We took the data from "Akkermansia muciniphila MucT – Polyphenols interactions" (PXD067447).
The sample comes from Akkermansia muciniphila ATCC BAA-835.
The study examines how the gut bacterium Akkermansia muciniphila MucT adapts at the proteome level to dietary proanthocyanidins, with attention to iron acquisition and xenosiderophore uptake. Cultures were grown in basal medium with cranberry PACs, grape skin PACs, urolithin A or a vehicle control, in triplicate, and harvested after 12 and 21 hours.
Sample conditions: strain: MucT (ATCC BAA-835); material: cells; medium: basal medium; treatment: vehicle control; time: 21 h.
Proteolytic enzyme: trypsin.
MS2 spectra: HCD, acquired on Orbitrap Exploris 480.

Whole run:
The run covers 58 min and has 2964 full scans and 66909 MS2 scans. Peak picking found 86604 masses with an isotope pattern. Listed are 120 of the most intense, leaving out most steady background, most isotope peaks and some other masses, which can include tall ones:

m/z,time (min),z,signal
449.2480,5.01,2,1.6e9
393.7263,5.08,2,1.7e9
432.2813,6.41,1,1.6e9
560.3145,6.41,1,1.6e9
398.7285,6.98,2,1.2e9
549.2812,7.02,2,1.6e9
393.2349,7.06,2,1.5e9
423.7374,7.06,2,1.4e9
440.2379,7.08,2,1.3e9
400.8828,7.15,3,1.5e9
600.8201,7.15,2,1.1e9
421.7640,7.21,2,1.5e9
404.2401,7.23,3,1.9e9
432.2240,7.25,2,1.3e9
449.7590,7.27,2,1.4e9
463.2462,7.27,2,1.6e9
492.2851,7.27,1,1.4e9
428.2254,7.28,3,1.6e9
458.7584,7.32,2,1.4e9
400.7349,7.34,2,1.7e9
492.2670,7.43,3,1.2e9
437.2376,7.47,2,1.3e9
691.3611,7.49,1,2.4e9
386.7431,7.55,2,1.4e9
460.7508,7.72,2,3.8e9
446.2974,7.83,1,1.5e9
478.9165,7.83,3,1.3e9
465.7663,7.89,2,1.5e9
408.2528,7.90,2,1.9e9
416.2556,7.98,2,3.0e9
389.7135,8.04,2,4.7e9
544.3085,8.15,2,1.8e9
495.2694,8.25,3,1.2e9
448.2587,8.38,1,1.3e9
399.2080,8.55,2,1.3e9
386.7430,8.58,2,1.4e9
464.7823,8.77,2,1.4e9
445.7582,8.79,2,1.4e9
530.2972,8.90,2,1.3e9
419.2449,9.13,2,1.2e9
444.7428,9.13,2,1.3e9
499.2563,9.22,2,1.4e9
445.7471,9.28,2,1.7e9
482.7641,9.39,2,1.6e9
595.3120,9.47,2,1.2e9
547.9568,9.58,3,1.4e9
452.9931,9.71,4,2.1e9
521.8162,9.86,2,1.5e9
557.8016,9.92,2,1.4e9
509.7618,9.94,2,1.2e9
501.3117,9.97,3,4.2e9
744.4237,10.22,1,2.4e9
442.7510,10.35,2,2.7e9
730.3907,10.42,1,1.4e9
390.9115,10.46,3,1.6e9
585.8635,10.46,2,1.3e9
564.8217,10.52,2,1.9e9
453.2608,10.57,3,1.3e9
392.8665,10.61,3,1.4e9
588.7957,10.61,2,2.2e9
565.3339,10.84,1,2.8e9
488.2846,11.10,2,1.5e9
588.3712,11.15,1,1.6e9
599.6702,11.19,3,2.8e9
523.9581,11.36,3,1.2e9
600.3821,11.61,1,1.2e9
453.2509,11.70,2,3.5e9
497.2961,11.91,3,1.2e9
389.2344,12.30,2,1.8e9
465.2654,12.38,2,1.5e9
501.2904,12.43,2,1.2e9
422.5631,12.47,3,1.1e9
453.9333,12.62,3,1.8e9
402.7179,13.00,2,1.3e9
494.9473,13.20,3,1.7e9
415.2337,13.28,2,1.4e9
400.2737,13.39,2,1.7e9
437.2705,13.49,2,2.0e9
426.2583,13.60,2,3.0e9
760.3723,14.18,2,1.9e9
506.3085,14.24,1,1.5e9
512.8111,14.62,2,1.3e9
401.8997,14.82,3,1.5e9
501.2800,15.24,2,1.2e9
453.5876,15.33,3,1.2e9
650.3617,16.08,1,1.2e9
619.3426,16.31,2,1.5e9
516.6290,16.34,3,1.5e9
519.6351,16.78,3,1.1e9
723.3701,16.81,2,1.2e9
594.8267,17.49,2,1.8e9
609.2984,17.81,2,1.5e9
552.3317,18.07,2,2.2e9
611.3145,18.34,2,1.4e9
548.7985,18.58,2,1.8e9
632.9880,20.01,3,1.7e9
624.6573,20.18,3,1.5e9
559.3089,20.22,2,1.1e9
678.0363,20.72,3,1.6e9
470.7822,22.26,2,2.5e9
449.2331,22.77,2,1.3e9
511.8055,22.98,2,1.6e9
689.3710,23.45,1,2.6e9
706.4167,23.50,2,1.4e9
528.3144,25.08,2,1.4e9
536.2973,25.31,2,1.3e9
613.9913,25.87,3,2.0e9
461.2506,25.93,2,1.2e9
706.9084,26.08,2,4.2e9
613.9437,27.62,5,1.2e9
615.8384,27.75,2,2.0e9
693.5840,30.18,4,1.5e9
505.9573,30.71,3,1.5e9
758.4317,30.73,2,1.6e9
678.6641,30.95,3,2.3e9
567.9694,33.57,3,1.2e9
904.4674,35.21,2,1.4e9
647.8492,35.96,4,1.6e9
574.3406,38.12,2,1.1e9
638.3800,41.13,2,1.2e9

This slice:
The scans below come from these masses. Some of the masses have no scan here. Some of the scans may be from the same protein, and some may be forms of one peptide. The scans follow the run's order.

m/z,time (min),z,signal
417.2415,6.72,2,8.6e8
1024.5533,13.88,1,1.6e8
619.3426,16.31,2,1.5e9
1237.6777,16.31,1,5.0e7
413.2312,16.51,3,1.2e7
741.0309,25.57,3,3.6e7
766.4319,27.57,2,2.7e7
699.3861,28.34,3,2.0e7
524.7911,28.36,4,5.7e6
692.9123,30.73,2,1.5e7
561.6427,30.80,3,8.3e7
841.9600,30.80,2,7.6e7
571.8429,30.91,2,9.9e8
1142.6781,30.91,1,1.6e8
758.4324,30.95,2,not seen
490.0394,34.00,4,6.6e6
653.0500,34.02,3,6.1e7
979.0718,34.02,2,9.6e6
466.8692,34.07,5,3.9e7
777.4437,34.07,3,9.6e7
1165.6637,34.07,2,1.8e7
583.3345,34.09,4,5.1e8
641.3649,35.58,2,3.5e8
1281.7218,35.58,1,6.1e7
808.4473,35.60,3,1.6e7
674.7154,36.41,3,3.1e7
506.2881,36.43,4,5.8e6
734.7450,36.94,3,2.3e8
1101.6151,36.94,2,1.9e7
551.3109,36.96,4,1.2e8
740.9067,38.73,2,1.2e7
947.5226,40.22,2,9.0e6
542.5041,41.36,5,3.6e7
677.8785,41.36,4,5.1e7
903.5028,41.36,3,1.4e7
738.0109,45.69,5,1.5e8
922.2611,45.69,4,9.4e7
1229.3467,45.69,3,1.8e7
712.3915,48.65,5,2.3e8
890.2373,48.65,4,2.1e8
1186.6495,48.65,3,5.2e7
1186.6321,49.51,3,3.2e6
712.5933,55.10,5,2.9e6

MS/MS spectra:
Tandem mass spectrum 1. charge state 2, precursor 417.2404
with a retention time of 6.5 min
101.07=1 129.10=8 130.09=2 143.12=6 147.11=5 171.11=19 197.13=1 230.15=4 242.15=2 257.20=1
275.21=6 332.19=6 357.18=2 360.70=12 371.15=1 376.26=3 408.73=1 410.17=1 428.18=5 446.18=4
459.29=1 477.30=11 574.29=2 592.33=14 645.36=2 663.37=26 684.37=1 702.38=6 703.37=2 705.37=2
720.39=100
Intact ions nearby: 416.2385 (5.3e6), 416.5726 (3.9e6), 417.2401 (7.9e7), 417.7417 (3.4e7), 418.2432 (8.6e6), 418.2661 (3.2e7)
Plausible peptides:
* LGADTTKK | almost certain, 99%
Peaks accounted for: 129.10 (y1-H2O); 130.09 (y1-NH3); 143.12 (a2); 147.11 (y1); 171.11 (b2); 230.15 (y4-H2O^2+); 242.15 (b3); 257.20 (y2-H2O); 275.21 (y2); 332.19 (y6^2+); 357.18 (b4); 360.70 (y7^2+); 376.26 (y3); 459.29 (y4-H2O); 477.30 (y4); 592.33 (y5); 645.36 (y6-H2O); 663.37 (y6); 702.38 (y7-H2O); 720.39 (y7)

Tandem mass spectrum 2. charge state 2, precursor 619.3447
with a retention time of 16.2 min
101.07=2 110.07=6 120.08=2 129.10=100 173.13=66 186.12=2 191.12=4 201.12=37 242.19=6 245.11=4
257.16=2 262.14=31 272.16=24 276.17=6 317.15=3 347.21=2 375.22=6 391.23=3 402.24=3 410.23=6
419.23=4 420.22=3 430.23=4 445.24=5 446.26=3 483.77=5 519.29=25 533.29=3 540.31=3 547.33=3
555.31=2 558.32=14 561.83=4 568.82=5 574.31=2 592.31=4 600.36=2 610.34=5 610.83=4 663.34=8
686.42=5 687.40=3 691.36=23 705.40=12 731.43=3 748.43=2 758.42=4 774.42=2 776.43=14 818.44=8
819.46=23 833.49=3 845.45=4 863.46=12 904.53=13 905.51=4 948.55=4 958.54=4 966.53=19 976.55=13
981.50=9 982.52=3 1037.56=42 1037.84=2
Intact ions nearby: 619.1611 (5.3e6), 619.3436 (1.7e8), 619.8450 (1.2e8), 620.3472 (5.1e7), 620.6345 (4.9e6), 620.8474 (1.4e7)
Plausible peptides:
* TVAFKASSALKD | almost certain, 99%
Peaks accounted for: 120.08 (imm(F)); 173.13 (a2); 201.12 (b2); 242.19 (int LK); 245.11 (y2-NH3); 262.14 (y2); 272.16 (b3); 276.17 (int FK); 317.15 (int ASSA); 347.21 (int AFK); 375.22 (y3); 391.23 (a4); 410.23 (y8^2+); 419.23 (b4); 446.26 (y4); 483.77 (y9^2+); 519.29 (y10^2+); 533.29 (y5); 547.33 (b5); 568.82 (y11^2+); 600.36 (b6-H2O); 610.34 (precursor-H2O^2+); 610.83 (precursor-NH3^2+); 691.36 (y7); 705.40 (b7); 774.42 (b8-H2O); 819.46 (y8); 845.45 (b9-H2O); 863.46 (b9); 948.55 (a10); 958.54 (b10-H2O); 966.53 (y9); 976.55 (b10); 1037.56 (y10)

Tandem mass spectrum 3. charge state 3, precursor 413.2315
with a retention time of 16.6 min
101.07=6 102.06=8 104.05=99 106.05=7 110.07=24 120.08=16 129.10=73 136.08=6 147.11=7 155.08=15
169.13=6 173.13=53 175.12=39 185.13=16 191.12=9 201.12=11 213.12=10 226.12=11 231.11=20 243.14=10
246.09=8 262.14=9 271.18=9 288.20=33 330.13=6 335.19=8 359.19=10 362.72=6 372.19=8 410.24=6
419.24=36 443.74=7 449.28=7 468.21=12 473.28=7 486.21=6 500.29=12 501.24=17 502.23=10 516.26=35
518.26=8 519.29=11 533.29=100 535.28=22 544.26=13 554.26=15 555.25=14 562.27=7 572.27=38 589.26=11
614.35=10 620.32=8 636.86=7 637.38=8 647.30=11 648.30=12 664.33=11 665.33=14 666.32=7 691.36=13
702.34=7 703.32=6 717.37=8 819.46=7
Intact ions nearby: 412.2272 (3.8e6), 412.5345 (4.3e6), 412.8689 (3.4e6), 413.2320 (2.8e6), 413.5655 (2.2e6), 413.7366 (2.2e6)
Same neutral mass as scan 2, in a different charge state and at about the same time. Recurring here: scan 2's b2, y2, y5, y7, y8, y8^2+ and y10^2+.
Plausible peptides:
* TVAFKASSALKD | almost certain, 99%
Peaks accounted for: 120.08 (imm(F)); 173.13 (a2); 201.12 (b2); 262.14 (y2); 410.24 (y8^2+); 516.26 (y5-NH3); 519.29 (y10^2+); 533.29 (y5); 620.32 (y6); 691.36 (y7); 819.46 (y8)
Likely also present: NKEEAMNMLR/3 at m/z 412.53, with 175.12 (y1); 243.14 (b2); 288.20 (y2); 372.19 (b3); 419.24 (y3); 572.27 (b5); 664.33 (y5)

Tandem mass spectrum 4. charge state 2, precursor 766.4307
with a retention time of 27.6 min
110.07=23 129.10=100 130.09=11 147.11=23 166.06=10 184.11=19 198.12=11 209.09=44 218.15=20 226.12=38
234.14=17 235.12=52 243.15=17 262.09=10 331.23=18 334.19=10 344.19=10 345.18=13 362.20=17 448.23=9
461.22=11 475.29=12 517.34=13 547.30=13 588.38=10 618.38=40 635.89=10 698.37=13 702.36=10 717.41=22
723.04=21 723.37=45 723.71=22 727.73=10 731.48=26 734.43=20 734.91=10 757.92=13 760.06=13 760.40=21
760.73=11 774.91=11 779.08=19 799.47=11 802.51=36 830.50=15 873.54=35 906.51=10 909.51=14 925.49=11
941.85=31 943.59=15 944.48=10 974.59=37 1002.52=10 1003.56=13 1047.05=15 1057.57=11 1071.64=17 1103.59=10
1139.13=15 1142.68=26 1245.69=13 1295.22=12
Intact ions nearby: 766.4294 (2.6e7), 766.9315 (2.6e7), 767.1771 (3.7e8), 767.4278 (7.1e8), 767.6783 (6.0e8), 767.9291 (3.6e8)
Plausible peptides:
* M(ox)NKAQLIELIQSK | almost certain, 99%
Peaks accounted for: 129.10 (y1-H2O); 130.09 (y1-NH3); 147.11 (y1); 234.14 (y2); 262.09 (b2); 344.19 (y3-H2O); 345.18 (y3-NH3); 362.20 (y3); 461.22 (b4); 475.29 (y4); 588.38 (y5); 635.89 (y11^2+); 702.36 (b6); 717.41 (y6); 734.43 (precursor-CH4SO^2+); 757.92 (precursor-NH3^2+); 830.50 (y7); 943.59 (y8); 1057.57 (b9); 1071.64 (y9); 1142.68 (y10)
Likely also present: NKPHVNVGTIGHVDHGKTSLTAAITSVLAK/4 at m/z 767.18, with 218.15 (y2); 243.15 (b2); 331.23 (y3); 517.34 (y5); 618.38 (y6); 802.51 (y8); 873.54 (y9); 974.59 (y10)

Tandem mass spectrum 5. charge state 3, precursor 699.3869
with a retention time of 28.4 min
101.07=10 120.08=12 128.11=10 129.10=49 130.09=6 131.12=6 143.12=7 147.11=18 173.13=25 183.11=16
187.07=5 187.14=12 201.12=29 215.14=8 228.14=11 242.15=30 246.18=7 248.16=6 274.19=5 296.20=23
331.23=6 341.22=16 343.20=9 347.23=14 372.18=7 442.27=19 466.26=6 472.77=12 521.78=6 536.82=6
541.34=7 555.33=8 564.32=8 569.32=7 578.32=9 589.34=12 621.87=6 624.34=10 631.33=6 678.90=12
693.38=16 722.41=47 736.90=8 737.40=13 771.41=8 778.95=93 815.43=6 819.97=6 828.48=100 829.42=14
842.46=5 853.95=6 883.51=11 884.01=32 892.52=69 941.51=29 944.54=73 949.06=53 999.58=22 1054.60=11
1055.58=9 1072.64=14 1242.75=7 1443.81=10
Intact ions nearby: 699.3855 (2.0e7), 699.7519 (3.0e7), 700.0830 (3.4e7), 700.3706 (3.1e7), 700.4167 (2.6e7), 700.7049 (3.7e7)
Plausible peptides:
* EGVKESGKVQIIGFGTFATK | highly likely, 90%
Peaks accounted for: 101.07 (imm(Q)); 120.08 (imm(F)); 129.10 (y1-H2O); 130.09 (y1-NH3); 147.11 (y1); 187.07 (b2); 248.16 (y2); 466.26 (y4); 521.78 (b10^2+); 569.32 (b11-H2O^2+); 578.32 (b11^2+); 624.34 (y6); 693.38 (precursor-H2O^3+); 771.41 (y7); 815.43 (b8); 941.51 (y9); 1054.60 (y10)
Likely also present: VTLQVISNGLKPAQTTVTVK/3 at m/z 699.75, with 201.12 (b2); 246.18 (y2); 347.23 (y3); 442.27 (b4); 944.54 (y9); 1072.64 (y10); 1242.75 (y12)

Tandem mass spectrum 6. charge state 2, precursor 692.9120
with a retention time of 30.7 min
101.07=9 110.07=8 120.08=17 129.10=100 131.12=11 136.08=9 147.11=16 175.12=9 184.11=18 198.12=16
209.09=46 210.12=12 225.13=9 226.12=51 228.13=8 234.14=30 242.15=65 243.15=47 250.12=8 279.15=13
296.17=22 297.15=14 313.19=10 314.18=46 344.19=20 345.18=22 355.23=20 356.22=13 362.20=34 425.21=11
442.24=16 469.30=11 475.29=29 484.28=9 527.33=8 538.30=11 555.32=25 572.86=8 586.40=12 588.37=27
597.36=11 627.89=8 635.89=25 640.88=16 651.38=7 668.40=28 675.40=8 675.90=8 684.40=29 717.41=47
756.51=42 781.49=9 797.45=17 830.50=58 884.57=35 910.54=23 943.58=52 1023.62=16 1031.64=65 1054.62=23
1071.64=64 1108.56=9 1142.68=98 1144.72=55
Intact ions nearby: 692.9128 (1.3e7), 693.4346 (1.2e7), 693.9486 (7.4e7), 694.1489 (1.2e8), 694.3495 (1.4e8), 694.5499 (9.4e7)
Against scan 4, this peptide measures about 147.04 Da lighter. Recurring here: that scan's y4, y5, y6, y7, y8, y9, y10 and y11^2+. Moved by the same mass: that scan's b4 to 314.18 (b3 here), b6 to 555.32 (b5 here), b9 to 910.54 (b8 here).
Plausible peptides:
* NKAQLIELIQSK | almost certain, 99%
Peaks accounted for: 101.07 (imm(Q)); 129.10 (y1-H2O); 147.11 (y1); 226.12 (b2-NH3); 234.14 (y2); 243.15 (b2); 296.17 (b3-H2O); 297.15 (b3-NH3); 313.19 (int AQL); 314.18 (b3); 344.19 (y3-H2O); 345.18 (y3-NH3); 362.20 (y3); 425.21 (b4-NH3); 442.24 (b4); 469.30 (int LIEL); 475.29 (y4); 484.28 (int QLIE); 527.33 (a5); 538.30 (b5-NH3); 555.32 (b5); 588.37 (y5); 635.89 (y11^2+); 651.38 (b6-NH3); 668.40 (b6); 684.40 (precursor-NH3^2+); 717.41 (y6); 797.45 (b7); 830.50 (y7); 910.54 (b8); 943.58 (y8); 1023.62 (b9); 1054.62 (y9-NH3); 1071.64 (y9); 1142.68 (y10)
Likely also present: IQIFQGIVIAKR/2 at m/z 693.44, with 175.12 (y1); 242.15 (b2); 355.23 (b3); 586.40 (y5); 756.51 (y7); 884.57 (y8); 1031.64 (y9); 1144.72 (y10)

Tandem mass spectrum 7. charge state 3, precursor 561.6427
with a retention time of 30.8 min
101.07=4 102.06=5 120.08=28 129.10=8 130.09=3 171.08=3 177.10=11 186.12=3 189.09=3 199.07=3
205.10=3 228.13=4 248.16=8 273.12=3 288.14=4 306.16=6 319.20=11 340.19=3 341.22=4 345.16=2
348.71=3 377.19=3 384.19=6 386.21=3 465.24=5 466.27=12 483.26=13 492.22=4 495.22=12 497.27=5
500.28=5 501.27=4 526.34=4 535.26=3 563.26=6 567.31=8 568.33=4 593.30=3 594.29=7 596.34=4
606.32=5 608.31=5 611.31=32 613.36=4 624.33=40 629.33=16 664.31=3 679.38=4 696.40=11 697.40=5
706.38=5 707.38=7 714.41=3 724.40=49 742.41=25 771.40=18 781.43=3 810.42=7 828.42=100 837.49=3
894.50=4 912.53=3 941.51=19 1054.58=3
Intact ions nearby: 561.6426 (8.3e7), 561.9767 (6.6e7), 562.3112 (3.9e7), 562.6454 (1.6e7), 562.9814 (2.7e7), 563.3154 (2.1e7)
Against scan 5, the neutral mass is about 413.23 Da lighter. The peaks in common include scan 5's y2, y4, y6, y7, y9 and y10.
Plausible peptides:
* ESGKVQIIGFGTFATK | almost certain, 99%
Peaks accounted for: 101.07 (imm(Q)); 102.06 (a1); 120.08 (imm(F)); 129.10 (y1-H2O); 130.09 (y1-NH3); 177.10 (int GF-CO); 186.12 (int GK); 189.09 (a2); 199.07 (b2-H2O); 205.10 (int GF); 228.13 (int VQ); 248.16 (y2); 306.16 (b6-H2O^2+); 319.20 (y3); 341.22 (int VQI); 384.19 (b4-H2O); 386.21 (y7^2+); 466.27 (y4); 483.26 (b5-H2O); 567.31 (y5); 606.32 (y6-H2O); 611.31 (b6-H2O); 624.33 (y6); 629.33 (b6); 696.40 (y13-H2O^2+); 714.41 (a7); 724.40 (b7-H2O); 742.41 (b7); 771.40 (y7); 810.42 (y8-H2O); 828.42 (y8); 837.49 (b8-H2O); 894.50 (b9-H2O); 941.51 (y9); 1054.58 (y10)

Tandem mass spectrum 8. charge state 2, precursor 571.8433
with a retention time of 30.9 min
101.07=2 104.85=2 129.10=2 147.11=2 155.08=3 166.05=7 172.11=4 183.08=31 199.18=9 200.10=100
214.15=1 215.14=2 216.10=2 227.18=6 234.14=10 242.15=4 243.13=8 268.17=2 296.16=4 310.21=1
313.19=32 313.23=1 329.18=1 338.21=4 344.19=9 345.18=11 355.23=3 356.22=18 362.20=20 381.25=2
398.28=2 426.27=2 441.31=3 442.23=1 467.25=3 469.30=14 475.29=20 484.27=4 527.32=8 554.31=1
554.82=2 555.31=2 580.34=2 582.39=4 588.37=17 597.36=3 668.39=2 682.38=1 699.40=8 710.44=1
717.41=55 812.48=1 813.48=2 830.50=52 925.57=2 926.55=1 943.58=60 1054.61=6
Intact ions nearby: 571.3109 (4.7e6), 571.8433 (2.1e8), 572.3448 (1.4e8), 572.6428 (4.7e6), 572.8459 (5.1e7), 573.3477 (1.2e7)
Against scan 6, the neutral mass is about 242.14 Da lighter. Shared peaks include scan 6's y1, y2, y3, y4, y5, y6, y7 and y8. Shifted by that mass: that scan's b4 to 200.10 (b2 here), b5 to 313.19 (b3 here), b6 to 426.27 (b4 here), b7 to 555.31 (b5 here), b8 to 668.39 (b6 here).
Plausible peptides:
* AQLIELIQSK | almost certain, 99%
Peaks accounted for: 101.07 (imm(Q)); 129.10 (y1-H2O); 147.11 (y1); 172.11 (a2); 183.08 (b2-NH3); 199.18 (int LI-CO); 200.10 (b2); 214.15 (int QL-CO); 215.14 (int IE-CO); 216.10 (int QS); 227.18 (int LI); 234.14 (y2); 242.15 (int QL); 243.13 (int IE); 296.16 (b3-NH3); 313.19 (b3); 329.18 (int IQS); 338.21 (int LIE-H2O); 344.19 (y3-H2O); 345.18 (y3-NH3); 355.23 (int QLI); 356.22 (int LIE); 362.20 (y3); 398.28 (a4); 426.27 (b4); 469.30 (int LIEL); 475.29 (y4); 484.27 (int QLIE); 527.32 (y9-H2O^2+); 555.31 (b5); 588.37 (y5); 668.39 (b6); 699.40 (y6-H2O); 717.41 (y6); 830.50 (y7); 925.57 (y8-H2O); 926.55 (y8-NH3); 943.58 (y8); 1054.61 (y9-NH3)

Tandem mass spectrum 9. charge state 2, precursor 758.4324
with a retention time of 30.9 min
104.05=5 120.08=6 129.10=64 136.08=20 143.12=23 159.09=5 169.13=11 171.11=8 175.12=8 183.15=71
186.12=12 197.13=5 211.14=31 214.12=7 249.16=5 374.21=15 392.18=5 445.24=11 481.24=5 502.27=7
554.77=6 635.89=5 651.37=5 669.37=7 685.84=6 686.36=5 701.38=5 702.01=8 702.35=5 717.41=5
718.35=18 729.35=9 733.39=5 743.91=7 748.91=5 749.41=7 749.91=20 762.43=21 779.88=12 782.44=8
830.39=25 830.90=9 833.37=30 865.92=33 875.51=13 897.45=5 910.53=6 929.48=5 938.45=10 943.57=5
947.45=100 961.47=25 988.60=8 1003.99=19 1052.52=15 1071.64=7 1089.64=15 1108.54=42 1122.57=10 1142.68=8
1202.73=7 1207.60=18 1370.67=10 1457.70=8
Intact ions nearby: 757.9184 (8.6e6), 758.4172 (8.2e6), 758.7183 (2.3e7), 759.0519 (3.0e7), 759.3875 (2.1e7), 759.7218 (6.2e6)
Against scan 4, this peptide measures about 16.00 Da lighter. The peaks in common include scan 4's y6, y8, y9, y10 and y11^2+. Moved by the same mass: scan 4's b6 to 686.36.
Plausible peptides:
* MNKAQLIELIQSK | highly likely, 90%
Peaks accounted for: 104.05 (imm(M)); 129.10 (y1-H2O); 635.89 (y11^2+); 686.36 (b6); 717.41 (y6); 943.57 (y8); 1071.64 (y9); 1142.68 (y10)
Likely also present: AVPIYATTSYVFKDSEQAAGR/3 at m/z 758.72, with 171.11 (b2); 175.12 (y1); 502.27 (y5); 718.35 (y7); 833.37 (y8); 961.47 (y9); 1108.54 (y10); 1207.60 (y11); 1370.67 (y12); 1457.70 (y13)

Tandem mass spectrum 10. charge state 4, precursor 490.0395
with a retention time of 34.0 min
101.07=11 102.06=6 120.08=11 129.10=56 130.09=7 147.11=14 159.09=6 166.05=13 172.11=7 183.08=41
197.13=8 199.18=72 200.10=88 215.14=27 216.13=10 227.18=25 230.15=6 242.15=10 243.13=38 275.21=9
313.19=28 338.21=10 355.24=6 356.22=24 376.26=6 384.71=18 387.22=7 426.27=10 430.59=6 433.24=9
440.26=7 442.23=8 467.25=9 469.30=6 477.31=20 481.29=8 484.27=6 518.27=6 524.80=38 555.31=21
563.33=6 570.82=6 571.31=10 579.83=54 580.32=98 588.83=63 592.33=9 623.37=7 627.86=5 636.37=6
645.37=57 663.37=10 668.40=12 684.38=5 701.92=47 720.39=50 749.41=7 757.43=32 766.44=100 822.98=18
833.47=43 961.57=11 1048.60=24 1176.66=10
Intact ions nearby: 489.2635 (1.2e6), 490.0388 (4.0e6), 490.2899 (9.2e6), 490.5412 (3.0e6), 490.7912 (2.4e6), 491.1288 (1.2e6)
Relative to scan 8, the neutral mass is about 814.46 Da heavier. Recurring here: that scan's b2, b3, b4, b5, b6 and y1. Moved by the same mass: scan 8's y2 to 1048.60 (y10 here), y3 to 1176.66 (y11 here).
Plausible peptides:
* AQLIELIQSKLGADTTKK | almost certain, 99%
Peaks accounted for: 101.07 (imm(Q)); 102.06 (imm(E)); 129.10 (y1-H2O); 130.09 (y1-NH3); 147.11 (y1); 172.11 (a2); 183.08 (b2-NH3); 199.18 (int LI-CO); 200.10 (b2); 215.14 (int IE-CO); 216.13 (int SK); 227.18 (int LI); 230.15 (y4-H2O^2+); 242.15 (int QL); 243.13 (int IE); 275.21 (y2); 313.19 (b3); 338.21 (int LIE-H2O); 355.24 (int QLI); 356.22 (int LIE); 376.26 (y3); 426.27 (b4); 430.59 (y12^3+); 469.30 (int LIEL); 477.31 (y4); 484.27 (int QLIE); 524.80 (y10^2+); 555.31 (b5); 579.83 (y11-H2O^2+); 580.32 (y11-NH3^2+); 588.83 (y11^2+); 592.33 (y5); 636.37 (y12-H2O^2+); 645.37 (y12^2+); 663.37 (y6); 668.40 (b6); 701.92 (y13^2+); 720.39 (y7); 757.43 (y14-H2O^2+); 766.44 (y14^2+); 822.98 (y15^2+); 833.47 (y8); 961.57 (y9); 1048.60 (y10); 1176.66 (y11)

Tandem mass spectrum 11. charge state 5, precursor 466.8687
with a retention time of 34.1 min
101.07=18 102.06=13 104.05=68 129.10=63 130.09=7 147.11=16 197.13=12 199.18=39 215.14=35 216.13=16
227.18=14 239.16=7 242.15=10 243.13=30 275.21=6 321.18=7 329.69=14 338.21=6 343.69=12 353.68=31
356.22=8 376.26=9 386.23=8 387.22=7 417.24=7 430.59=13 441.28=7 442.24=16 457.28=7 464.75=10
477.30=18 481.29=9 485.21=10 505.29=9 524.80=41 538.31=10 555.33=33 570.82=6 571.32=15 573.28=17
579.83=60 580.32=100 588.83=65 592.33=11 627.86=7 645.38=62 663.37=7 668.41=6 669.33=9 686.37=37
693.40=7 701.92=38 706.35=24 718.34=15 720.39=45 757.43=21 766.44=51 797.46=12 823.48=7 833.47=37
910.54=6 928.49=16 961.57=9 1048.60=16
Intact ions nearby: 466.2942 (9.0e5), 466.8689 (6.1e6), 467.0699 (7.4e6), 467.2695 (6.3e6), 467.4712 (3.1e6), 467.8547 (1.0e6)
Compared with scan 10, this peptide measures about 373.18 Da heavier. Shared peaks include scan 10's y9, y10, y10^2+, y11^2+, y12^2+, y12^3+, y13^2+ and y14^2+. Shifted by that mass: scan 10's b2 to 573.28 (b5 here), b3 to 686.37 (b6 here), b5 to 928.49 (b8 here).
Plausible peptides:
* MNKAQLIELIQSKLGADTTKK | almost certain, 99%
Peaks accounted for: 101.07 (imm(Q)); 102.06 (imm(E)); 104.05 (imm(M)); 129.10 (y1-H2O); 130.09 (y1-NH3); 147.11 (y1); 199.18 (int LI-CO); 215.14 (int IE-CO); 216.13 (int SK); 227.18 (int LI); 239.16 (y4^2+); 242.15 (int QL); 243.13 (int IE); 275.21 (y2); 338.21 (int LIE-H2O); 343.69 (b6^2+); 356.22 (int LIE); 376.26 (y3); 417.24 (y8^2+); 430.59 (y12^3+); 441.28 (int KAQL); 442.24 (int NKAQ); 457.28 (int IQSK); 464.75 (b8^2+); 477.30 (y4); 481.29 (y9^2+); 524.80 (y10^2+); 573.28 (b5); 579.83 (y11-H2O^2+); 580.32 (y11-NH3^2+); 588.83 (y11^2+); 592.33 (y5); 645.38 (y12^2+); 663.37 (y6); 686.37 (b6); 693.40 (y13-NH3^2+); 701.92 (y13^2+); 720.39 (y7); 757.43 (y14-H2O^2+); 766.44 (y14^2+); 797.46 (b14-NH3^2+); 833.47 (y8); 928.49 (b8); 961.57 (y9); 1048.60 (y10)

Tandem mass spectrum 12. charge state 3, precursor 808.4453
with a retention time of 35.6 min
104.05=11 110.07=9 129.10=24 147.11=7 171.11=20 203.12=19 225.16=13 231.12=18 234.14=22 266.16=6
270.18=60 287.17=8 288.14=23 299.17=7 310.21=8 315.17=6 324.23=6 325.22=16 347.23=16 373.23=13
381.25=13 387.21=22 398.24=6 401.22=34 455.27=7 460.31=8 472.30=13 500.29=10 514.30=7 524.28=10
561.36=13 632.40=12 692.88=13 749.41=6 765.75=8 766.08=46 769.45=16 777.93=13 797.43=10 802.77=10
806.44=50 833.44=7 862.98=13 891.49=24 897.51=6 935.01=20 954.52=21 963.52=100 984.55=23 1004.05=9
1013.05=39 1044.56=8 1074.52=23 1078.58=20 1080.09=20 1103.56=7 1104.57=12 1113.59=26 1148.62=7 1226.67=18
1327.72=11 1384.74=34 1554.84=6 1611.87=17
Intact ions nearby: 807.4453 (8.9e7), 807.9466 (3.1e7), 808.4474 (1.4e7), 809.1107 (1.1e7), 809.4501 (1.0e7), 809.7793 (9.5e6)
Plausible peptides:
* KHAEEALAAVLESIKEGVKESGK | about even, 60%
Peaks accounted for: 110.07 (imm(H)); 129.10 (y1-H2O); 147.11 (y1); 266.16 (b2); 765.75 (y22^3+); 802.77 (precursor-NH3^3+); 833.44 (y8)

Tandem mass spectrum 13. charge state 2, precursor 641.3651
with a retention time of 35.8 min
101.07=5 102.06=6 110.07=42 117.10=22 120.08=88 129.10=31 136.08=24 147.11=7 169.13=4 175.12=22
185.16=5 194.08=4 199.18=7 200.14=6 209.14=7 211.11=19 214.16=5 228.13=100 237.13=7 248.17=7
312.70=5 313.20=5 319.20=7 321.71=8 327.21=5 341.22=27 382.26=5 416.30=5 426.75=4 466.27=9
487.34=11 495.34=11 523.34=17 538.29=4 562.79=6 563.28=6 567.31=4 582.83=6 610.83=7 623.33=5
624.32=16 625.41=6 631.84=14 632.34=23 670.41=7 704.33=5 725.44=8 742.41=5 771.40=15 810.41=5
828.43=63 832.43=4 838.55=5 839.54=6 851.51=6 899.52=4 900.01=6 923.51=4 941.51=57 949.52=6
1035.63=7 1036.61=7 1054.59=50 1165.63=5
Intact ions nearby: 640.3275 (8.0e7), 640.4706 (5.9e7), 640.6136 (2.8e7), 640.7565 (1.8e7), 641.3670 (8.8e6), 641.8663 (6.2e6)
Compared with scan 7, the neutral mass is about 401.19 Da lighter. Recurring here: that scan's y3, y4, y5, y7, y8, y9 and y10. Moved by the same mass: that scan's b6 to 228.13 (b2 here), b7 to 341.22 (b3 here).
Plausible peptides:
* VQIIGFGTFATK | almost certain, 99%
Peaks accounted for: 101.07 (imm(Q)); 120.08 (imm(F)); 129.10 (y1-H2O); 147.11 (y1); 200.14 (a2); 211.11 (b2-NH3); 228.13 (b2); 319.20 (y3); 341.22 (b3); 466.27 (y4); 567.31 (y5); 582.83 (y11-H2O^2+); 771.40 (y7); 810.41 (y8-H2O); 828.43 (y8); 941.51 (y9); 1054.59 (y10); 1165.63 (y11-NH3)

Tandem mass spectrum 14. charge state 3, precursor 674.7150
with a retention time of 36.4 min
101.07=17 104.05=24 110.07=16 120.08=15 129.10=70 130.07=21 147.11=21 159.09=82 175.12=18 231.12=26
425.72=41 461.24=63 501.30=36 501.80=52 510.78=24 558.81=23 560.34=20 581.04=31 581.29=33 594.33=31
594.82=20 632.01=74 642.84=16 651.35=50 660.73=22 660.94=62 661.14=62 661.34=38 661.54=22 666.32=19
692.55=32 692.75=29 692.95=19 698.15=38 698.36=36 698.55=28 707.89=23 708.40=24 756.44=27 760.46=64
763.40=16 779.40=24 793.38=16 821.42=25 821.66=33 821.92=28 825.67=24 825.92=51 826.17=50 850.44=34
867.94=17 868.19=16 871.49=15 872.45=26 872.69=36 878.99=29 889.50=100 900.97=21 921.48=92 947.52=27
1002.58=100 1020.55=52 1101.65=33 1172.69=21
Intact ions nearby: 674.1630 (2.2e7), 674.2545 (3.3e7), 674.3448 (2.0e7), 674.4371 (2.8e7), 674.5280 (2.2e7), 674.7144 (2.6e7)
Plausible peptides:
* KHAEEALAAVLESIKEGVK | almost certain, 99%
Peaks accounted for: 110.07 (imm(H)); 129.10 (y1-H2O); 147.11 (y1); 425.72 (b8^2+); 461.24 (b9^2+); 501.80 (y9^2+); 510.78 (b10^2+); 558.81 (b11-NH3^2+); 560.34 (y5); 632.01 (y18^3+); 666.32 (b6); 760.46 (y7); 779.40 (b7); 850.44 (b8); 871.49 (y8-H2O); 878.99 (y17^2+); 889.50 (y8); 921.48 (b9); 947.52 (y18^2+); 1002.58 (y9); 1020.55 (b10); 1101.65 (y10); 1172.69 (y11)

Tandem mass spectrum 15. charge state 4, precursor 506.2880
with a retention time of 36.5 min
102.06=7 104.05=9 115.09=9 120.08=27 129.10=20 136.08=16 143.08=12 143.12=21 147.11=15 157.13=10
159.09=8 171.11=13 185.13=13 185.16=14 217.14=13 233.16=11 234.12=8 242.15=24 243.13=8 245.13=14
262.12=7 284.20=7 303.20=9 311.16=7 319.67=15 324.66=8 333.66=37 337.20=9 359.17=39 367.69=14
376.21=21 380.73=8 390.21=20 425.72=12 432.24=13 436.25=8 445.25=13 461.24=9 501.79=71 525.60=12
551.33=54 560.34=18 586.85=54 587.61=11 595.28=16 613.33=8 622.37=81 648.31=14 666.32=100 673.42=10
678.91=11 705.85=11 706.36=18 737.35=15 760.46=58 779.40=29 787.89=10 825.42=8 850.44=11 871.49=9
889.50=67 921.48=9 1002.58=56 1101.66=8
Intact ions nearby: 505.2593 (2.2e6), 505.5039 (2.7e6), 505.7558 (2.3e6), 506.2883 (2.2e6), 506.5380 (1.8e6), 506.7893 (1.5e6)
The same neutral mass as scan 14, in a different charge state and at about the same time. Recurring here: that scan's b9^2+, y1, y5, y7, y8, y9, y9^2+ and y10.
Plausible peptides:
* KHAEEALAAVLESIKEGVK | almost certain, 99%
Peaks accounted for: 102.06 (imm(E)); 115.09 (int AA-CO); 129.10 (y1-H2O); 143.08 (int AA); 143.12 (int AV-CO); 147.11 (y1); 157.13 (int AL-CO); 171.11 (int AV); 185.13 (int AL); 242.15 (int AAV); 243.13 (int LE); 284.20 (int AVL); 303.20 (y3); 324.66 (b6-H2O^2+); 333.66 (b6^2+); 337.20 (b3); 380.73 (y7^2+); 390.21 (b7^2+); 425.72 (b8^2+); 432.24 (y4); 436.25 (y8-H2O^2+); 445.25 (y8^2+); 461.24 (b9^2+); 501.79 (y9^2+); 551.33 (y10^2+); 560.34 (y5); 586.85 (y11^2+); 595.28 (b5); 622.37 (y12^2+); 648.31 (b6-H2O); 666.32 (b6); 673.42 (y6); 678.91 (y13^2+); 760.46 (y7); 779.40 (b7); 850.44 (b8); 871.49 (y8-H2O); 889.50 (y8); 921.48 (b9); 1002.58 (y9); 1101.66 (y10)

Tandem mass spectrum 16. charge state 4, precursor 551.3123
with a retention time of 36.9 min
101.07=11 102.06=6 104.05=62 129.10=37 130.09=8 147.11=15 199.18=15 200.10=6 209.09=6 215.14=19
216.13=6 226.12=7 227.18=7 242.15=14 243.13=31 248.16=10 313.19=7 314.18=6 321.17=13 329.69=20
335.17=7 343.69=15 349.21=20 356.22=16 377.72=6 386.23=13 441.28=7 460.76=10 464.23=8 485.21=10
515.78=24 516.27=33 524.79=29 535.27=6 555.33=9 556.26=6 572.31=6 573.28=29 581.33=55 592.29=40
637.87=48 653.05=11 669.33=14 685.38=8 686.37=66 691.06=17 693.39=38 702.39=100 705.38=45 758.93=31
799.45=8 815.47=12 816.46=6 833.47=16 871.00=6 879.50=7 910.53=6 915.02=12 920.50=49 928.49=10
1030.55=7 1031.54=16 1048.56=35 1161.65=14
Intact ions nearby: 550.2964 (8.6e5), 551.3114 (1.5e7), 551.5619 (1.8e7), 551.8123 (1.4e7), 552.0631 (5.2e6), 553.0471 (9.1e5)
Compared with scan 11, this peptide measures about 128.09 Da lighter. Recurring here: scan 11's b5, b6, b6^2+, b8 and y1. Moved by the same mass: that scan's y4 to 349.21 (y3 here), y5 to 464.23 (y4 here), y6 to 535.27 (y5 here), y7 to 592.29 (y6 here), y8 to 705.38 (y7 here).
Plausible peptides:
* MNKAQLIELIQSKLGADTTK | almost certain, 99%
Peaks accounted for: 101.07 (imm(Q)); 102.06 (imm(E)); 104.05 (imm(M)); 129.10 (y1-H2O); 130.09 (y1-NH3); 147.11 (y1); 199.18 (int LI-CO); 200.10 (int AQ); 215.14 (int IE-CO); 216.13 (int SK); 227.18 (int LI); 242.15 (int QL); 243.13 (int IE); 248.16 (y2); 313.19 (int AQL); 314.18 (int NKA); 335.17 (b6-NH3^2+); 343.69 (b6^2+); 349.21 (y3); 356.22 (int LIE); 441.28 (int KAQL); 460.76 (y9^2+); 464.23 (y4); 515.78 (y10-H2O^2+); 516.27 (y10-NH3^2+); 524.79 (y10^2+); 535.27 (y5); 556.26 (b5-NH3); 573.28 (b5); 581.33 (y11^2+); 592.29 (y6); 637.87 (y12^2+); 653.05 (y18^3+); 669.33 (b6-NH3); 685.38 (b12^2+); 686.37 (b6); 691.06 (y19^3+); 693.39 (y13-H2O^2+); 702.39 (y13^2+); 705.38 (y7); 758.93 (y14^2+); 799.45 (b7); 815.47 (y15^2+); 833.47 (y8); 871.00 (y16-NH3^2+); 879.50 (y16^2+); 915.02 (y17^2+); 920.50 (y9); 928.49 (b8); 1030.55 (y10-H2O); 1031.54 (y10-NH3); 1048.56 (y10); 1161.65 (y11)

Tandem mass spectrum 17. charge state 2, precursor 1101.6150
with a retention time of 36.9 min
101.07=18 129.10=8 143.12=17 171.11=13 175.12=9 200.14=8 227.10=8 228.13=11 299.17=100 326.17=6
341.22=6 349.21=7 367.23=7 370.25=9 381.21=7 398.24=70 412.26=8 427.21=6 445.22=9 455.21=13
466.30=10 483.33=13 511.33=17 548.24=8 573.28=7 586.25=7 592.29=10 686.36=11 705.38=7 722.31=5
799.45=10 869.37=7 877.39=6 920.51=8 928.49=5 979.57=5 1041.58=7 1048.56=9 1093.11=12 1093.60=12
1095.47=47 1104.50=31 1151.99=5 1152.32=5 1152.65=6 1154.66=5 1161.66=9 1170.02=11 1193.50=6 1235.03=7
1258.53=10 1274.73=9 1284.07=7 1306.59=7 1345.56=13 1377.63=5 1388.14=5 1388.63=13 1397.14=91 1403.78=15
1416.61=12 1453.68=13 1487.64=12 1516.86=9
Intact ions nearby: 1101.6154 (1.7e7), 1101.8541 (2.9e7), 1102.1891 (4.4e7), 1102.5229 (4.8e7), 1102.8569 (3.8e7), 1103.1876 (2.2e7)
The same neutral mass as scan 16, in a different charge state and at about the same time. Recurring here: scan 16's b6, b7, b8, y3, y6, y7, y9 and y10.
Plausible peptides:
* MNKAQLIELIQSKLGADTTK | almost certain, 99%
Peaks accounted for: 101.07 (imm(Q)); 129.10 (y1-H2O); 349.21 (y3); 427.21 (b4-H2O); 445.22 (b4); 573.28 (b5); 592.29 (y6); 686.36 (b6); 705.38 (y7); 799.45 (b7); 920.51 (y9); 928.49 (b8); 1041.58 (b9); 1048.56 (y10); 1154.66 (b10); 1274.73 (y12); 1403.78 (y13); 1516.86 (y14)

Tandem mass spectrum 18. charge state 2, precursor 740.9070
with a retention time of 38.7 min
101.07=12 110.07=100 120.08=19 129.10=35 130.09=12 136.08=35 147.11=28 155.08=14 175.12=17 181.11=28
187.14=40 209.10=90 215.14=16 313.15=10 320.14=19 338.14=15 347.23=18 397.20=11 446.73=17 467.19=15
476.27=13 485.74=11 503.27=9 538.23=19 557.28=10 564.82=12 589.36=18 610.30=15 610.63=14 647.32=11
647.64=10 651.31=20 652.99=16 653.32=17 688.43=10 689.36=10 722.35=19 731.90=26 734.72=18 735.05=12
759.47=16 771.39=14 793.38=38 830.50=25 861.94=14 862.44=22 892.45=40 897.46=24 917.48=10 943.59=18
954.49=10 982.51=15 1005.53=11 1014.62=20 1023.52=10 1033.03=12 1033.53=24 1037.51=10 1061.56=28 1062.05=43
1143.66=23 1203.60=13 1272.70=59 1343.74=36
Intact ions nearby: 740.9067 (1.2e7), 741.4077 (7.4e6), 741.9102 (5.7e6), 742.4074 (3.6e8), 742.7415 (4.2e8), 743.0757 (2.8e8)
Plausible peptides:
* HAEEALAAVLESIK | almost certain, 99%
Peaks accounted for: 110.07 (imm(H)); 129.10 (y1-H2O); 130.09 (y1-NH3); 147.11 (y1); 181.11 (a2); 209.10 (b2); 320.14 (b3-H2O); 338.14 (b3); 347.23 (y3); 397.20 (b8^2+); 446.73 (b9^2+); 467.19 (b4); 476.27 (y4); 503.27 (b10^2+); 538.23 (b5); 589.36 (y5); 651.31 (b6); 688.43 (y6); 722.35 (b7); 731.90 (precursor-H2O^2+); 759.47 (y7); 793.38 (b8); 830.50 (y8); 892.45 (b9); 943.59 (y9); 1005.53 (b10); 1014.62 (y10); 1143.66 (y11); 1203.60 (b12-H2O); 1272.70 (y12); 1343.74 (y13)

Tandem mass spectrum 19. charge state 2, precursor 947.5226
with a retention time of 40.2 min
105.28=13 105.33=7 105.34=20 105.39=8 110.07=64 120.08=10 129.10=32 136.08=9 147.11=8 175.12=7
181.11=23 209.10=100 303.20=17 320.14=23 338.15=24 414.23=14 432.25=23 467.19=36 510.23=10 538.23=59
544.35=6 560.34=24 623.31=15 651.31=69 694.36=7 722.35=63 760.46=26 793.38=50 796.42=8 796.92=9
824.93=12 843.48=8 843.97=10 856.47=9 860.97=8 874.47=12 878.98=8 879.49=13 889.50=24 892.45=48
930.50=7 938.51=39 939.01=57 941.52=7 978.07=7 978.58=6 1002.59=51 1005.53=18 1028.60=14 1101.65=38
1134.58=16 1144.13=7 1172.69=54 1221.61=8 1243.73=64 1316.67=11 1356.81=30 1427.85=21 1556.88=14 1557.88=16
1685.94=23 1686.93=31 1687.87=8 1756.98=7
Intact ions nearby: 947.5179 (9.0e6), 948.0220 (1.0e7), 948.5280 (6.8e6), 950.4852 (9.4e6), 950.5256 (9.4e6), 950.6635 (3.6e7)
Relative to scan 15, this peptide measures about 128.09 Da lighter. Recurring here: that scan's y1, y3, y4, y5, y7, y8, y9 and y10. Moved by the same mass: scan 15's b3 to 209.10 (b2 here), b5 to 467.19 (b4 here), b6 to 538.23 (b5 here), b7 to 651.31 (b6 here), b8 to 722.35 (b7 here).
Plausible peptides:
* HAEEALAAVLESIKEGVK | almost certain, 99%
Peaks accounted for: 110.07 (imm(H)); 129.10 (y1-H2O); 147.11 (y1); 181.11 (a2); 209.10 (b2); 303.20 (y3); 320.14 (b3-H2O); 338.15 (b3); 414.23 (y4-H2O); 432.25 (y4); 467.19 (b4); 510.23 (a5); 538.23 (b5); 560.34 (y5); 623.31 (a6); 651.31 (b6); 694.36 (a7); 722.35 (b7); 760.46 (y7); 793.38 (b8); 796.42 (b15^2+); 796.92 (b15^2+ iso1); 824.93 (b16^2+); 843.48 (y16^2+); 843.97 (y16^2+ iso1); 874.47 (b17^2+); 878.98 (y17^2+); 879.49 (y17^2+ iso1); 889.50 (y8); 892.45 (b9); 938.51 (precursor-H2O^2+); 939.01 (precursor-H2O^2+ iso1); 1002.59 (y9); 1005.53 (b10); 1101.65 (y10); 1134.58 (b11); 1172.69 (y11); 1221.61 (b12); 1243.73 (y12); 1356.81 (y13); 1427.85 (y14); 1556.88 (y15); 1557.88 (y15 iso1); 1685.94 (y16); 1756.98 (y17)

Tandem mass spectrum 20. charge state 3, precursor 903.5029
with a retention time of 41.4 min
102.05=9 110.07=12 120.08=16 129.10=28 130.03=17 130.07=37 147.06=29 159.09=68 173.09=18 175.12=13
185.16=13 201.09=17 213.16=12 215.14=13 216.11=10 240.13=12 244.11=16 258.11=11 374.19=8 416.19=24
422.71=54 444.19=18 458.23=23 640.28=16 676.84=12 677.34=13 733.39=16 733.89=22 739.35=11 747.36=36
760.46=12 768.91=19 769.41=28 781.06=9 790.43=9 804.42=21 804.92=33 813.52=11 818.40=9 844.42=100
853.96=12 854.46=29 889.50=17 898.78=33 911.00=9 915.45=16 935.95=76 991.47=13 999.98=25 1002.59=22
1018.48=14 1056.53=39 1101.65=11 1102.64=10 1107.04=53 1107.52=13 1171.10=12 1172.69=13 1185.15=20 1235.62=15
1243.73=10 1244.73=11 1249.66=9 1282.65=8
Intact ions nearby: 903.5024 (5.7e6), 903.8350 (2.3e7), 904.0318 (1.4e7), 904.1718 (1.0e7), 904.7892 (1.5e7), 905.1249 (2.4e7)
Against scan 14, the neutral mass is about 686.36 Da heavier. Shared peaks include that scan's y7, y8, y9, y10 and y11. Moved by the same mass, divided by the ion's charge: scan 14's b8^2+ to 768.91 (b15^2+ here), b9^2+ to 804.42 (b16^2+ here), b10^2+ to 853.96 (b17^2+ here).
Plausible peptides:
* LGADTTKKHAEEALAAVLESIKEGVK | highly likely, 90%
Peaks accounted for: 102.05 (imm(E)); 110.07 (imm(H)); 129.10 (y1-H2O); 676.84 (b13^2+); 677.34 (b13^2+ iso1); 733.39 (b14^2+); 733.89 (b14^2+ iso1); 760.46 (y7); 768.91 (b15^2+); 769.41 (b15^2+ iso1); 804.42 (b16^2+); 804.92 (b16^2+ iso1); 853.96 (b17^2+); 889.50 (y8); 1002.59 (y9); 1101.65 (y10); 1172.69 (y11); 1243.73 (y12); 1244.73 (y12 iso1)

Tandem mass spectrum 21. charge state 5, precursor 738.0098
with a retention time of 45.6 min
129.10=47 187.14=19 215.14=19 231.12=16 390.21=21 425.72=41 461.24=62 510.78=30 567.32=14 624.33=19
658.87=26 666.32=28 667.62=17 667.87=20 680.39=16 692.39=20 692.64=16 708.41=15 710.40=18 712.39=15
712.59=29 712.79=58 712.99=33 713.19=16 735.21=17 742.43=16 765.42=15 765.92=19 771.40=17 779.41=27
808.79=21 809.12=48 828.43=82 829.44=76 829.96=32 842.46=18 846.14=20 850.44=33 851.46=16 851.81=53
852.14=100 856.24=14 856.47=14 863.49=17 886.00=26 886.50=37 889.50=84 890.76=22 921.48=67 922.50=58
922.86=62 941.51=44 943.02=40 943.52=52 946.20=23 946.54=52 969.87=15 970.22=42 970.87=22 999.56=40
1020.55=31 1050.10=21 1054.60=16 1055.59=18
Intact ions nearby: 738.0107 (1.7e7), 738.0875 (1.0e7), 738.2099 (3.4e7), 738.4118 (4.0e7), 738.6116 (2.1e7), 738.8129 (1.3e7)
Relative to scan 7, this peptide measures about 2003.11 Da heavier. Shared peaks include that scan's y5, y6, y7, y8, y9 and y10.
Plausible peptides:
* KHAEEALAAVLESIKEGVQESGKVQIIGFGTFATK | highly likely, 90%
Peaks accounted for: 129.10 (y1-H2O); 390.21 (b7^2+); 425.72 (b8^2+); 461.24 (b9^2+); 510.78 (b10^2+); 567.32 (y5); 624.33 (y6); 666.32 (b6); 771.40 (y7); 779.41 (b7); 828.43 (y8); 850.44 (b8); 851.46 (b16-H2O^2+); 921.48 (b9); 941.51 (y9); 969.87 (y28^3+); 1020.55 (b10); 1054.60 (y10)

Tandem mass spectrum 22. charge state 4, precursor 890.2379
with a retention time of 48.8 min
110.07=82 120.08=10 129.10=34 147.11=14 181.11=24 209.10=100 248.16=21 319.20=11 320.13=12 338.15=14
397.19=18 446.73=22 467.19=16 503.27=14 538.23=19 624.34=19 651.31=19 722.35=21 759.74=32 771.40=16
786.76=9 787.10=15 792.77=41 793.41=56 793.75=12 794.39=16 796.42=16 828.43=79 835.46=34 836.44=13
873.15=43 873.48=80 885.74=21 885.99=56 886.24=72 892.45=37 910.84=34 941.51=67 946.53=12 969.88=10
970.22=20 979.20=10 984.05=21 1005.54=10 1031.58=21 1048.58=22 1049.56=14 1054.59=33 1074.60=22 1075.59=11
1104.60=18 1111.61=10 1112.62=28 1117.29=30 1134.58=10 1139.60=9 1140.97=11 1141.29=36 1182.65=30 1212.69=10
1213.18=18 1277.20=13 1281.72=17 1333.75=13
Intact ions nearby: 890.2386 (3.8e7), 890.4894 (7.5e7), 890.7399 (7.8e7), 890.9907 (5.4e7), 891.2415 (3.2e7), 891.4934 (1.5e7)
Against scan 5, this peptide measures about 1461.78 Da heavier. The peaks in common include scan 5's y1, y2, y6, y7, y9 and y10.
Plausible peptides:
* HAEEALAAVLESIKEGVKESGKVQIIGFGTFATK | almost certain, 99%
Peaks accounted for: 110.07 (imm(H)); 120.08 (imm(F)); 129.10 (y1-H2O); 147.11 (y1); 181.11 (a2); 209.10 (b2); 248.16 (y2); 319.20 (y3); 320.13 (b3-H2O); 338.15 (b3); 397.19 (b8^2+); 446.73 (b9^2+); 467.19 (b4); 503.27 (b10^2+); 538.23 (b5); 624.34 (y6); 651.31 (b6); 722.35 (b7); 759.74 (b22^3+); 771.40 (y7); 792.77 (b23^3+); 796.42 (b15^2+); 828.43 (y8); 835.46 (b24^3+); 873.15 (b25^3+); 873.48 (b25^3+ iso1); 885.74 (precursor-H2O^4+); 885.99 (precursor-NH3^4+); 886.24 (precursor-NH3^4+ iso1); 892.45 (b9); 910.84 (b26^3+); 941.51 (y9); 946.53 (y18-H2O^2+); 969.88 (y28^3+); 970.22 (y28^3+ iso1); 984.05 (y19^2+); 1005.54 (b10); 1048.58 (y20^2+); 1054.59 (y10); 1112.62 (y21^2+); 1117.29 (y32^3+); 1134.58 (b11); 1140.97 (y33^3+); 1141.29 (y33^3+ iso1); 1182.65 (y11); 1212.69 (y23^2+); 1213.18 (y23^2+ iso1); 1277.20 (y24^2+); 1281.72 (y12); 1333.75 (y25^2+)

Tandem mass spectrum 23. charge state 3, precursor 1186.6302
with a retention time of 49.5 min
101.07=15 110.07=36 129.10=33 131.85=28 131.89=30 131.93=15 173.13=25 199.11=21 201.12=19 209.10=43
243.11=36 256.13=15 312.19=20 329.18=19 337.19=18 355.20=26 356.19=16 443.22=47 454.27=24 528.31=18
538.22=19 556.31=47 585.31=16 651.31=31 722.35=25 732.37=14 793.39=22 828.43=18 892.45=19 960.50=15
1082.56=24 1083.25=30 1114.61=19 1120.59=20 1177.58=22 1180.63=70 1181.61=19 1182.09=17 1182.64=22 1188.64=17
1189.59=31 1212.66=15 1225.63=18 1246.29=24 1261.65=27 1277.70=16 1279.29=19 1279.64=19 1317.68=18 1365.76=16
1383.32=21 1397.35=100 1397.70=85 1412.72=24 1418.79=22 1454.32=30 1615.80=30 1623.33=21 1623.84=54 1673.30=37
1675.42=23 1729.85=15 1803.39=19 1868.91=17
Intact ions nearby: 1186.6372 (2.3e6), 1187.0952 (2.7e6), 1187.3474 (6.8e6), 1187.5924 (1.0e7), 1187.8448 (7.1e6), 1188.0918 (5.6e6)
Relative to scan 18, the neutral mass is about 2077.07 Da heavier. The peaks in common include that scan's b2, b5, b6, b7, b8 and b9.
Plausible peptides:
* HAEEALAAVLESIKEGVQESGKVQIIGFGTFATK | highly likely, 90%
Peaks accounted for: 101.07 (imm(Q)); 110.07 (imm(H)); 129.10 (y1-H2O); 209.10 (b2); 538.22 (b5); 651.31 (b6); 722.35 (b7); 793.39 (b8); 828.43 (y8); 892.45 (b9); 1180.63 (precursor-H2O^3+); 1182.64 (y11); 1188.64 (b23^2+); 1212.66 (y23^2+); 1365.76 (b26^2+); 1418.79 (y27^2+); 1454.32 (y28^2+); 1675.42 (y32^2+)

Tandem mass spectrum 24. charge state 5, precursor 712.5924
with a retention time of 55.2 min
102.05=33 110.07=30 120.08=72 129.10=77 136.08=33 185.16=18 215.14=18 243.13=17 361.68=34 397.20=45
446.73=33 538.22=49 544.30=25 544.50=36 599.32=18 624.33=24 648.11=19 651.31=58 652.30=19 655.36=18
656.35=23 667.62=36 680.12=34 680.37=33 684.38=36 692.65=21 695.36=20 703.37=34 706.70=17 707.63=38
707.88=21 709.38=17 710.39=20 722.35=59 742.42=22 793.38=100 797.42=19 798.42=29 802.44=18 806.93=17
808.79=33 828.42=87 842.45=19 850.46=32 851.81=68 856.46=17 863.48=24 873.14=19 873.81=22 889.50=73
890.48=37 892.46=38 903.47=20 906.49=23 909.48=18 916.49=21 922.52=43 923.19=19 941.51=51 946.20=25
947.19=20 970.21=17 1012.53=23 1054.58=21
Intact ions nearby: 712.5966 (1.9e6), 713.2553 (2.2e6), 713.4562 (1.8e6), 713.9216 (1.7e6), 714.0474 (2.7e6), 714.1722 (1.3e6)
Plausible peptides:
* HAEEALAAVLESIKEGVQESGKVQIIGFGTFATK with an M+1 precursor | about even, 50%
* HAEEALAAVLESIKEGVQESGKVQ(deam)IIGFGTFATK | less likely, 30%
* HAEEALAAVLESIKEGVQ(deam)ESGKVQIIGFGTFATK | less likely, 5%
Peaks accounted for (best match): 102.05 (imm(E)); 110.07 (imm(H)); 120.08 (imm(F)); 129.10 (y1-H2O); 215.14 (int LE-CO); 243.13 (int LE); 361.68 (b7^2+); 397.20 (b8^2+); 446.73 (b9^2+); 538.22 (b5); 624.33 (y6); 651.31 (b6); 656.35 (y19^3+); 722.35 (b7); 793.38 (b8); 828.42 (y8); 851.81 (y24^3+); 873.14 (b25^3+); 889.50 (y25^3+); 892.46 (b9); 922.52 (y26^3+); 941.51 (y9); 946.20 (y27^3+); 1054.58 (y10)

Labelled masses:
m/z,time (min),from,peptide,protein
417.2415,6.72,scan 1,LGADTTKK,Histone family protein DNA-binding protein (B2UNJ4)
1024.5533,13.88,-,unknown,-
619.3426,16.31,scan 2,TVAFKASSALKD,Histone family protein DNA-binding protein (B2UNJ4)
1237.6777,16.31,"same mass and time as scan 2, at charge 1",TVAFKASSALKD,Histone family protein DNA-binding protein (B2UNJ4)
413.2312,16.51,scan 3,TVAFKASSALKD,Histone family protein DNA-binding protein (B2UNJ4)
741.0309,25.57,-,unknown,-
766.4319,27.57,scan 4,M(ox)NKAQLIELIQSK,Histone family protein DNA-binding protein (B2UNJ4)
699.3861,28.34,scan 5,EGVKESGKVQIIGFGTFATK,Histone family protein DNA-binding protein (B2UNJ4)
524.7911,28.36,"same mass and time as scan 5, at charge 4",EGVKESGKVQIIGFGTFATK,Histone family protein DNA-binding protein (B2UNJ4)
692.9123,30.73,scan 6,NKAQLIELIQSK,Histone family protein DNA-binding protein (B2UNJ4)
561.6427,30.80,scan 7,ESGKVQIIGFGTFATK,Histone family protein DNA-binding protein (B2UNJ4)
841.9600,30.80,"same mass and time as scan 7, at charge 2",ESGKVQIIGFGTFATK,Histone family protein DNA-binding protein (B2UNJ4)
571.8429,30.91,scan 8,AQLIELIQSK,Histone family protein DNA-binding protein (B2UNJ4)
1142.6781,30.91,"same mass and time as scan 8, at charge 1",AQLIELIQSK,Histone family protein DNA-binding protein (B2UNJ4)
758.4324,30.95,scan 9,MNKAQLIELIQSK,Histone family protein DNA-binding protein (B2UNJ4)
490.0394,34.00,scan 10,AQLIELIQSKLGADTTKK,Histone family protein DNA-binding protein (B2UNJ4)
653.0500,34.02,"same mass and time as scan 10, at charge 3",AQLIELIQSKLGADTTKK,Histone family protein DNA-binding protein (B2UNJ4)
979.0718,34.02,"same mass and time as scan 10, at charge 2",AQLIELIQSKLGADTTKK,Histone family protein DNA-binding protein (B2UNJ4)
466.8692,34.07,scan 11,MNKAQLIELIQSKLGADTTKK,Histone family protein DNA-binding protein (B2UNJ4)
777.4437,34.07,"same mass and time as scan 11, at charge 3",MNKAQLIELIQSKLGADTTKK,Histone family protein DNA-binding protein (B2UNJ4)
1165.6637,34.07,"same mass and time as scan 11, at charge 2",MNKAQLIELIQSKLGADTTKK,Histone family protein DNA-binding protein (B2UNJ4)
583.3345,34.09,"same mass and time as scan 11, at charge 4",MNKAQLIELIQSKLGADTTKK,Histone family protein DNA-binding protein (B2UNJ4)
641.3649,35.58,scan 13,VQIIGFGTFATK,Histone family protein DNA-binding protein (B2UNJ4)
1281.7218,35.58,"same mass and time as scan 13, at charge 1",VQIIGFGTFATK,Histone family protein DNA-binding protein (B2UNJ4)
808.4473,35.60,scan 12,KHAEEALAAVLESIKEGVKESGK (uncertain),"Histone family protein DNA-binding protein (B2UNJ4), if the peptide is right"
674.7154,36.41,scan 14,KHAEEALAAVLESIKEGVK,Histone family protein DNA-binding protein (B2UNJ4)
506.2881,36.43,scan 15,KHAEEALAAVLESIKEGVK,Histone family protein DNA-binding protein (B2UNJ4)
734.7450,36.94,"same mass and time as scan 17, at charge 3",MNKAQLIELIQSKLGADTTK,Histone family protein DNA-binding protein (B2UNJ4)
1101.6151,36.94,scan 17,MNKAQLIELIQSKLGADTTK,Histone family protein DNA-binding protein (B2UNJ4)
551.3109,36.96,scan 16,MNKAQLIELIQSKLGADTTK,Histone family protein DNA-binding protein (B2UNJ4)
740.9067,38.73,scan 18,HAEEALAAVLESIK,Histone family protein DNA-binding protein (B2UNJ4)
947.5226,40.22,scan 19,HAEEALAAVLESIKEGVK,Histone family protein DNA-binding protein (B2UNJ4)
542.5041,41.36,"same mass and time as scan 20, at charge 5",LGADTTKKHAEEALAAVLESIKEGVK,Histone family protein DNA-binding protein (B2UNJ4)
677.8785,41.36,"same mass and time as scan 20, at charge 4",LGADTTKKHAEEALAAVLESIKEGVK,Histone family protein DNA-binding protein (B2UNJ4)
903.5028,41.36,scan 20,LGADTTKKHAEEALAAVLESIKEGVK,Histone family protein DNA-binding protein (B2UNJ4)
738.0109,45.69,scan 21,KHAEEALAAVLESIKEGVQESGKVQIIGFGTFATK,a variant or close relative of Histone family protein DNA-binding protein (B2UNJ4)
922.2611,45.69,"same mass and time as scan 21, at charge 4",KHAEEALAAVLESIKEGVQESGKVQIIGFGTFATK,a variant or close relative of Histone family protein DNA-binding protein (B2UNJ4)
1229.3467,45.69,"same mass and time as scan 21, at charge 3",KHAEEALAAVLESIKEGVQESGKVQIIGFGTFATK,a variant or close relative of Histone family protein DNA-binding protein (B2UNJ4)
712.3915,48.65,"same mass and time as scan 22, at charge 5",HAEEALAAVLESIKEGVKESGKVQIIGFGTFATK,Histone family protein DNA-binding protein (B2UNJ4)
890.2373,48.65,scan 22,HAEEALAAVLESIKEGVKESGKVQIIGFGTFATK,Histone family protein DNA-binding protein (B2UNJ4)
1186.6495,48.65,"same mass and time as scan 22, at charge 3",HAEEALAAVLESIKEGVKESGKVQIIGFGTFATK,Histone family protein DNA-binding protein (B2UNJ4)
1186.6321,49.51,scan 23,HAEEALAAVLESIKEGVQESGKVQIIGFGTFATK,a variant or close relative of Histone family protein DNA-binding protein (B2UNJ4)
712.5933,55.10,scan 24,HAEEALAAVLESIKEGVQESGKVQIIGFGTFATK with an M+1 precursor (uncertain),a variant or close relative of Histone family protein DNA-binding protein (B2UNJ4)

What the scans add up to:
- Scans 1, 2, 3, 4, 5, 6, 7, 8, 9, 10, 11, 13, 14, 15, 16, 17, 18, 19, 20, 21, 22, 23 and 24: 18 peptides of Histone family protein DNA-binding protein (Amuc_1896, B2UNJ4) or of its close relatives. Scan 12 may belong here too.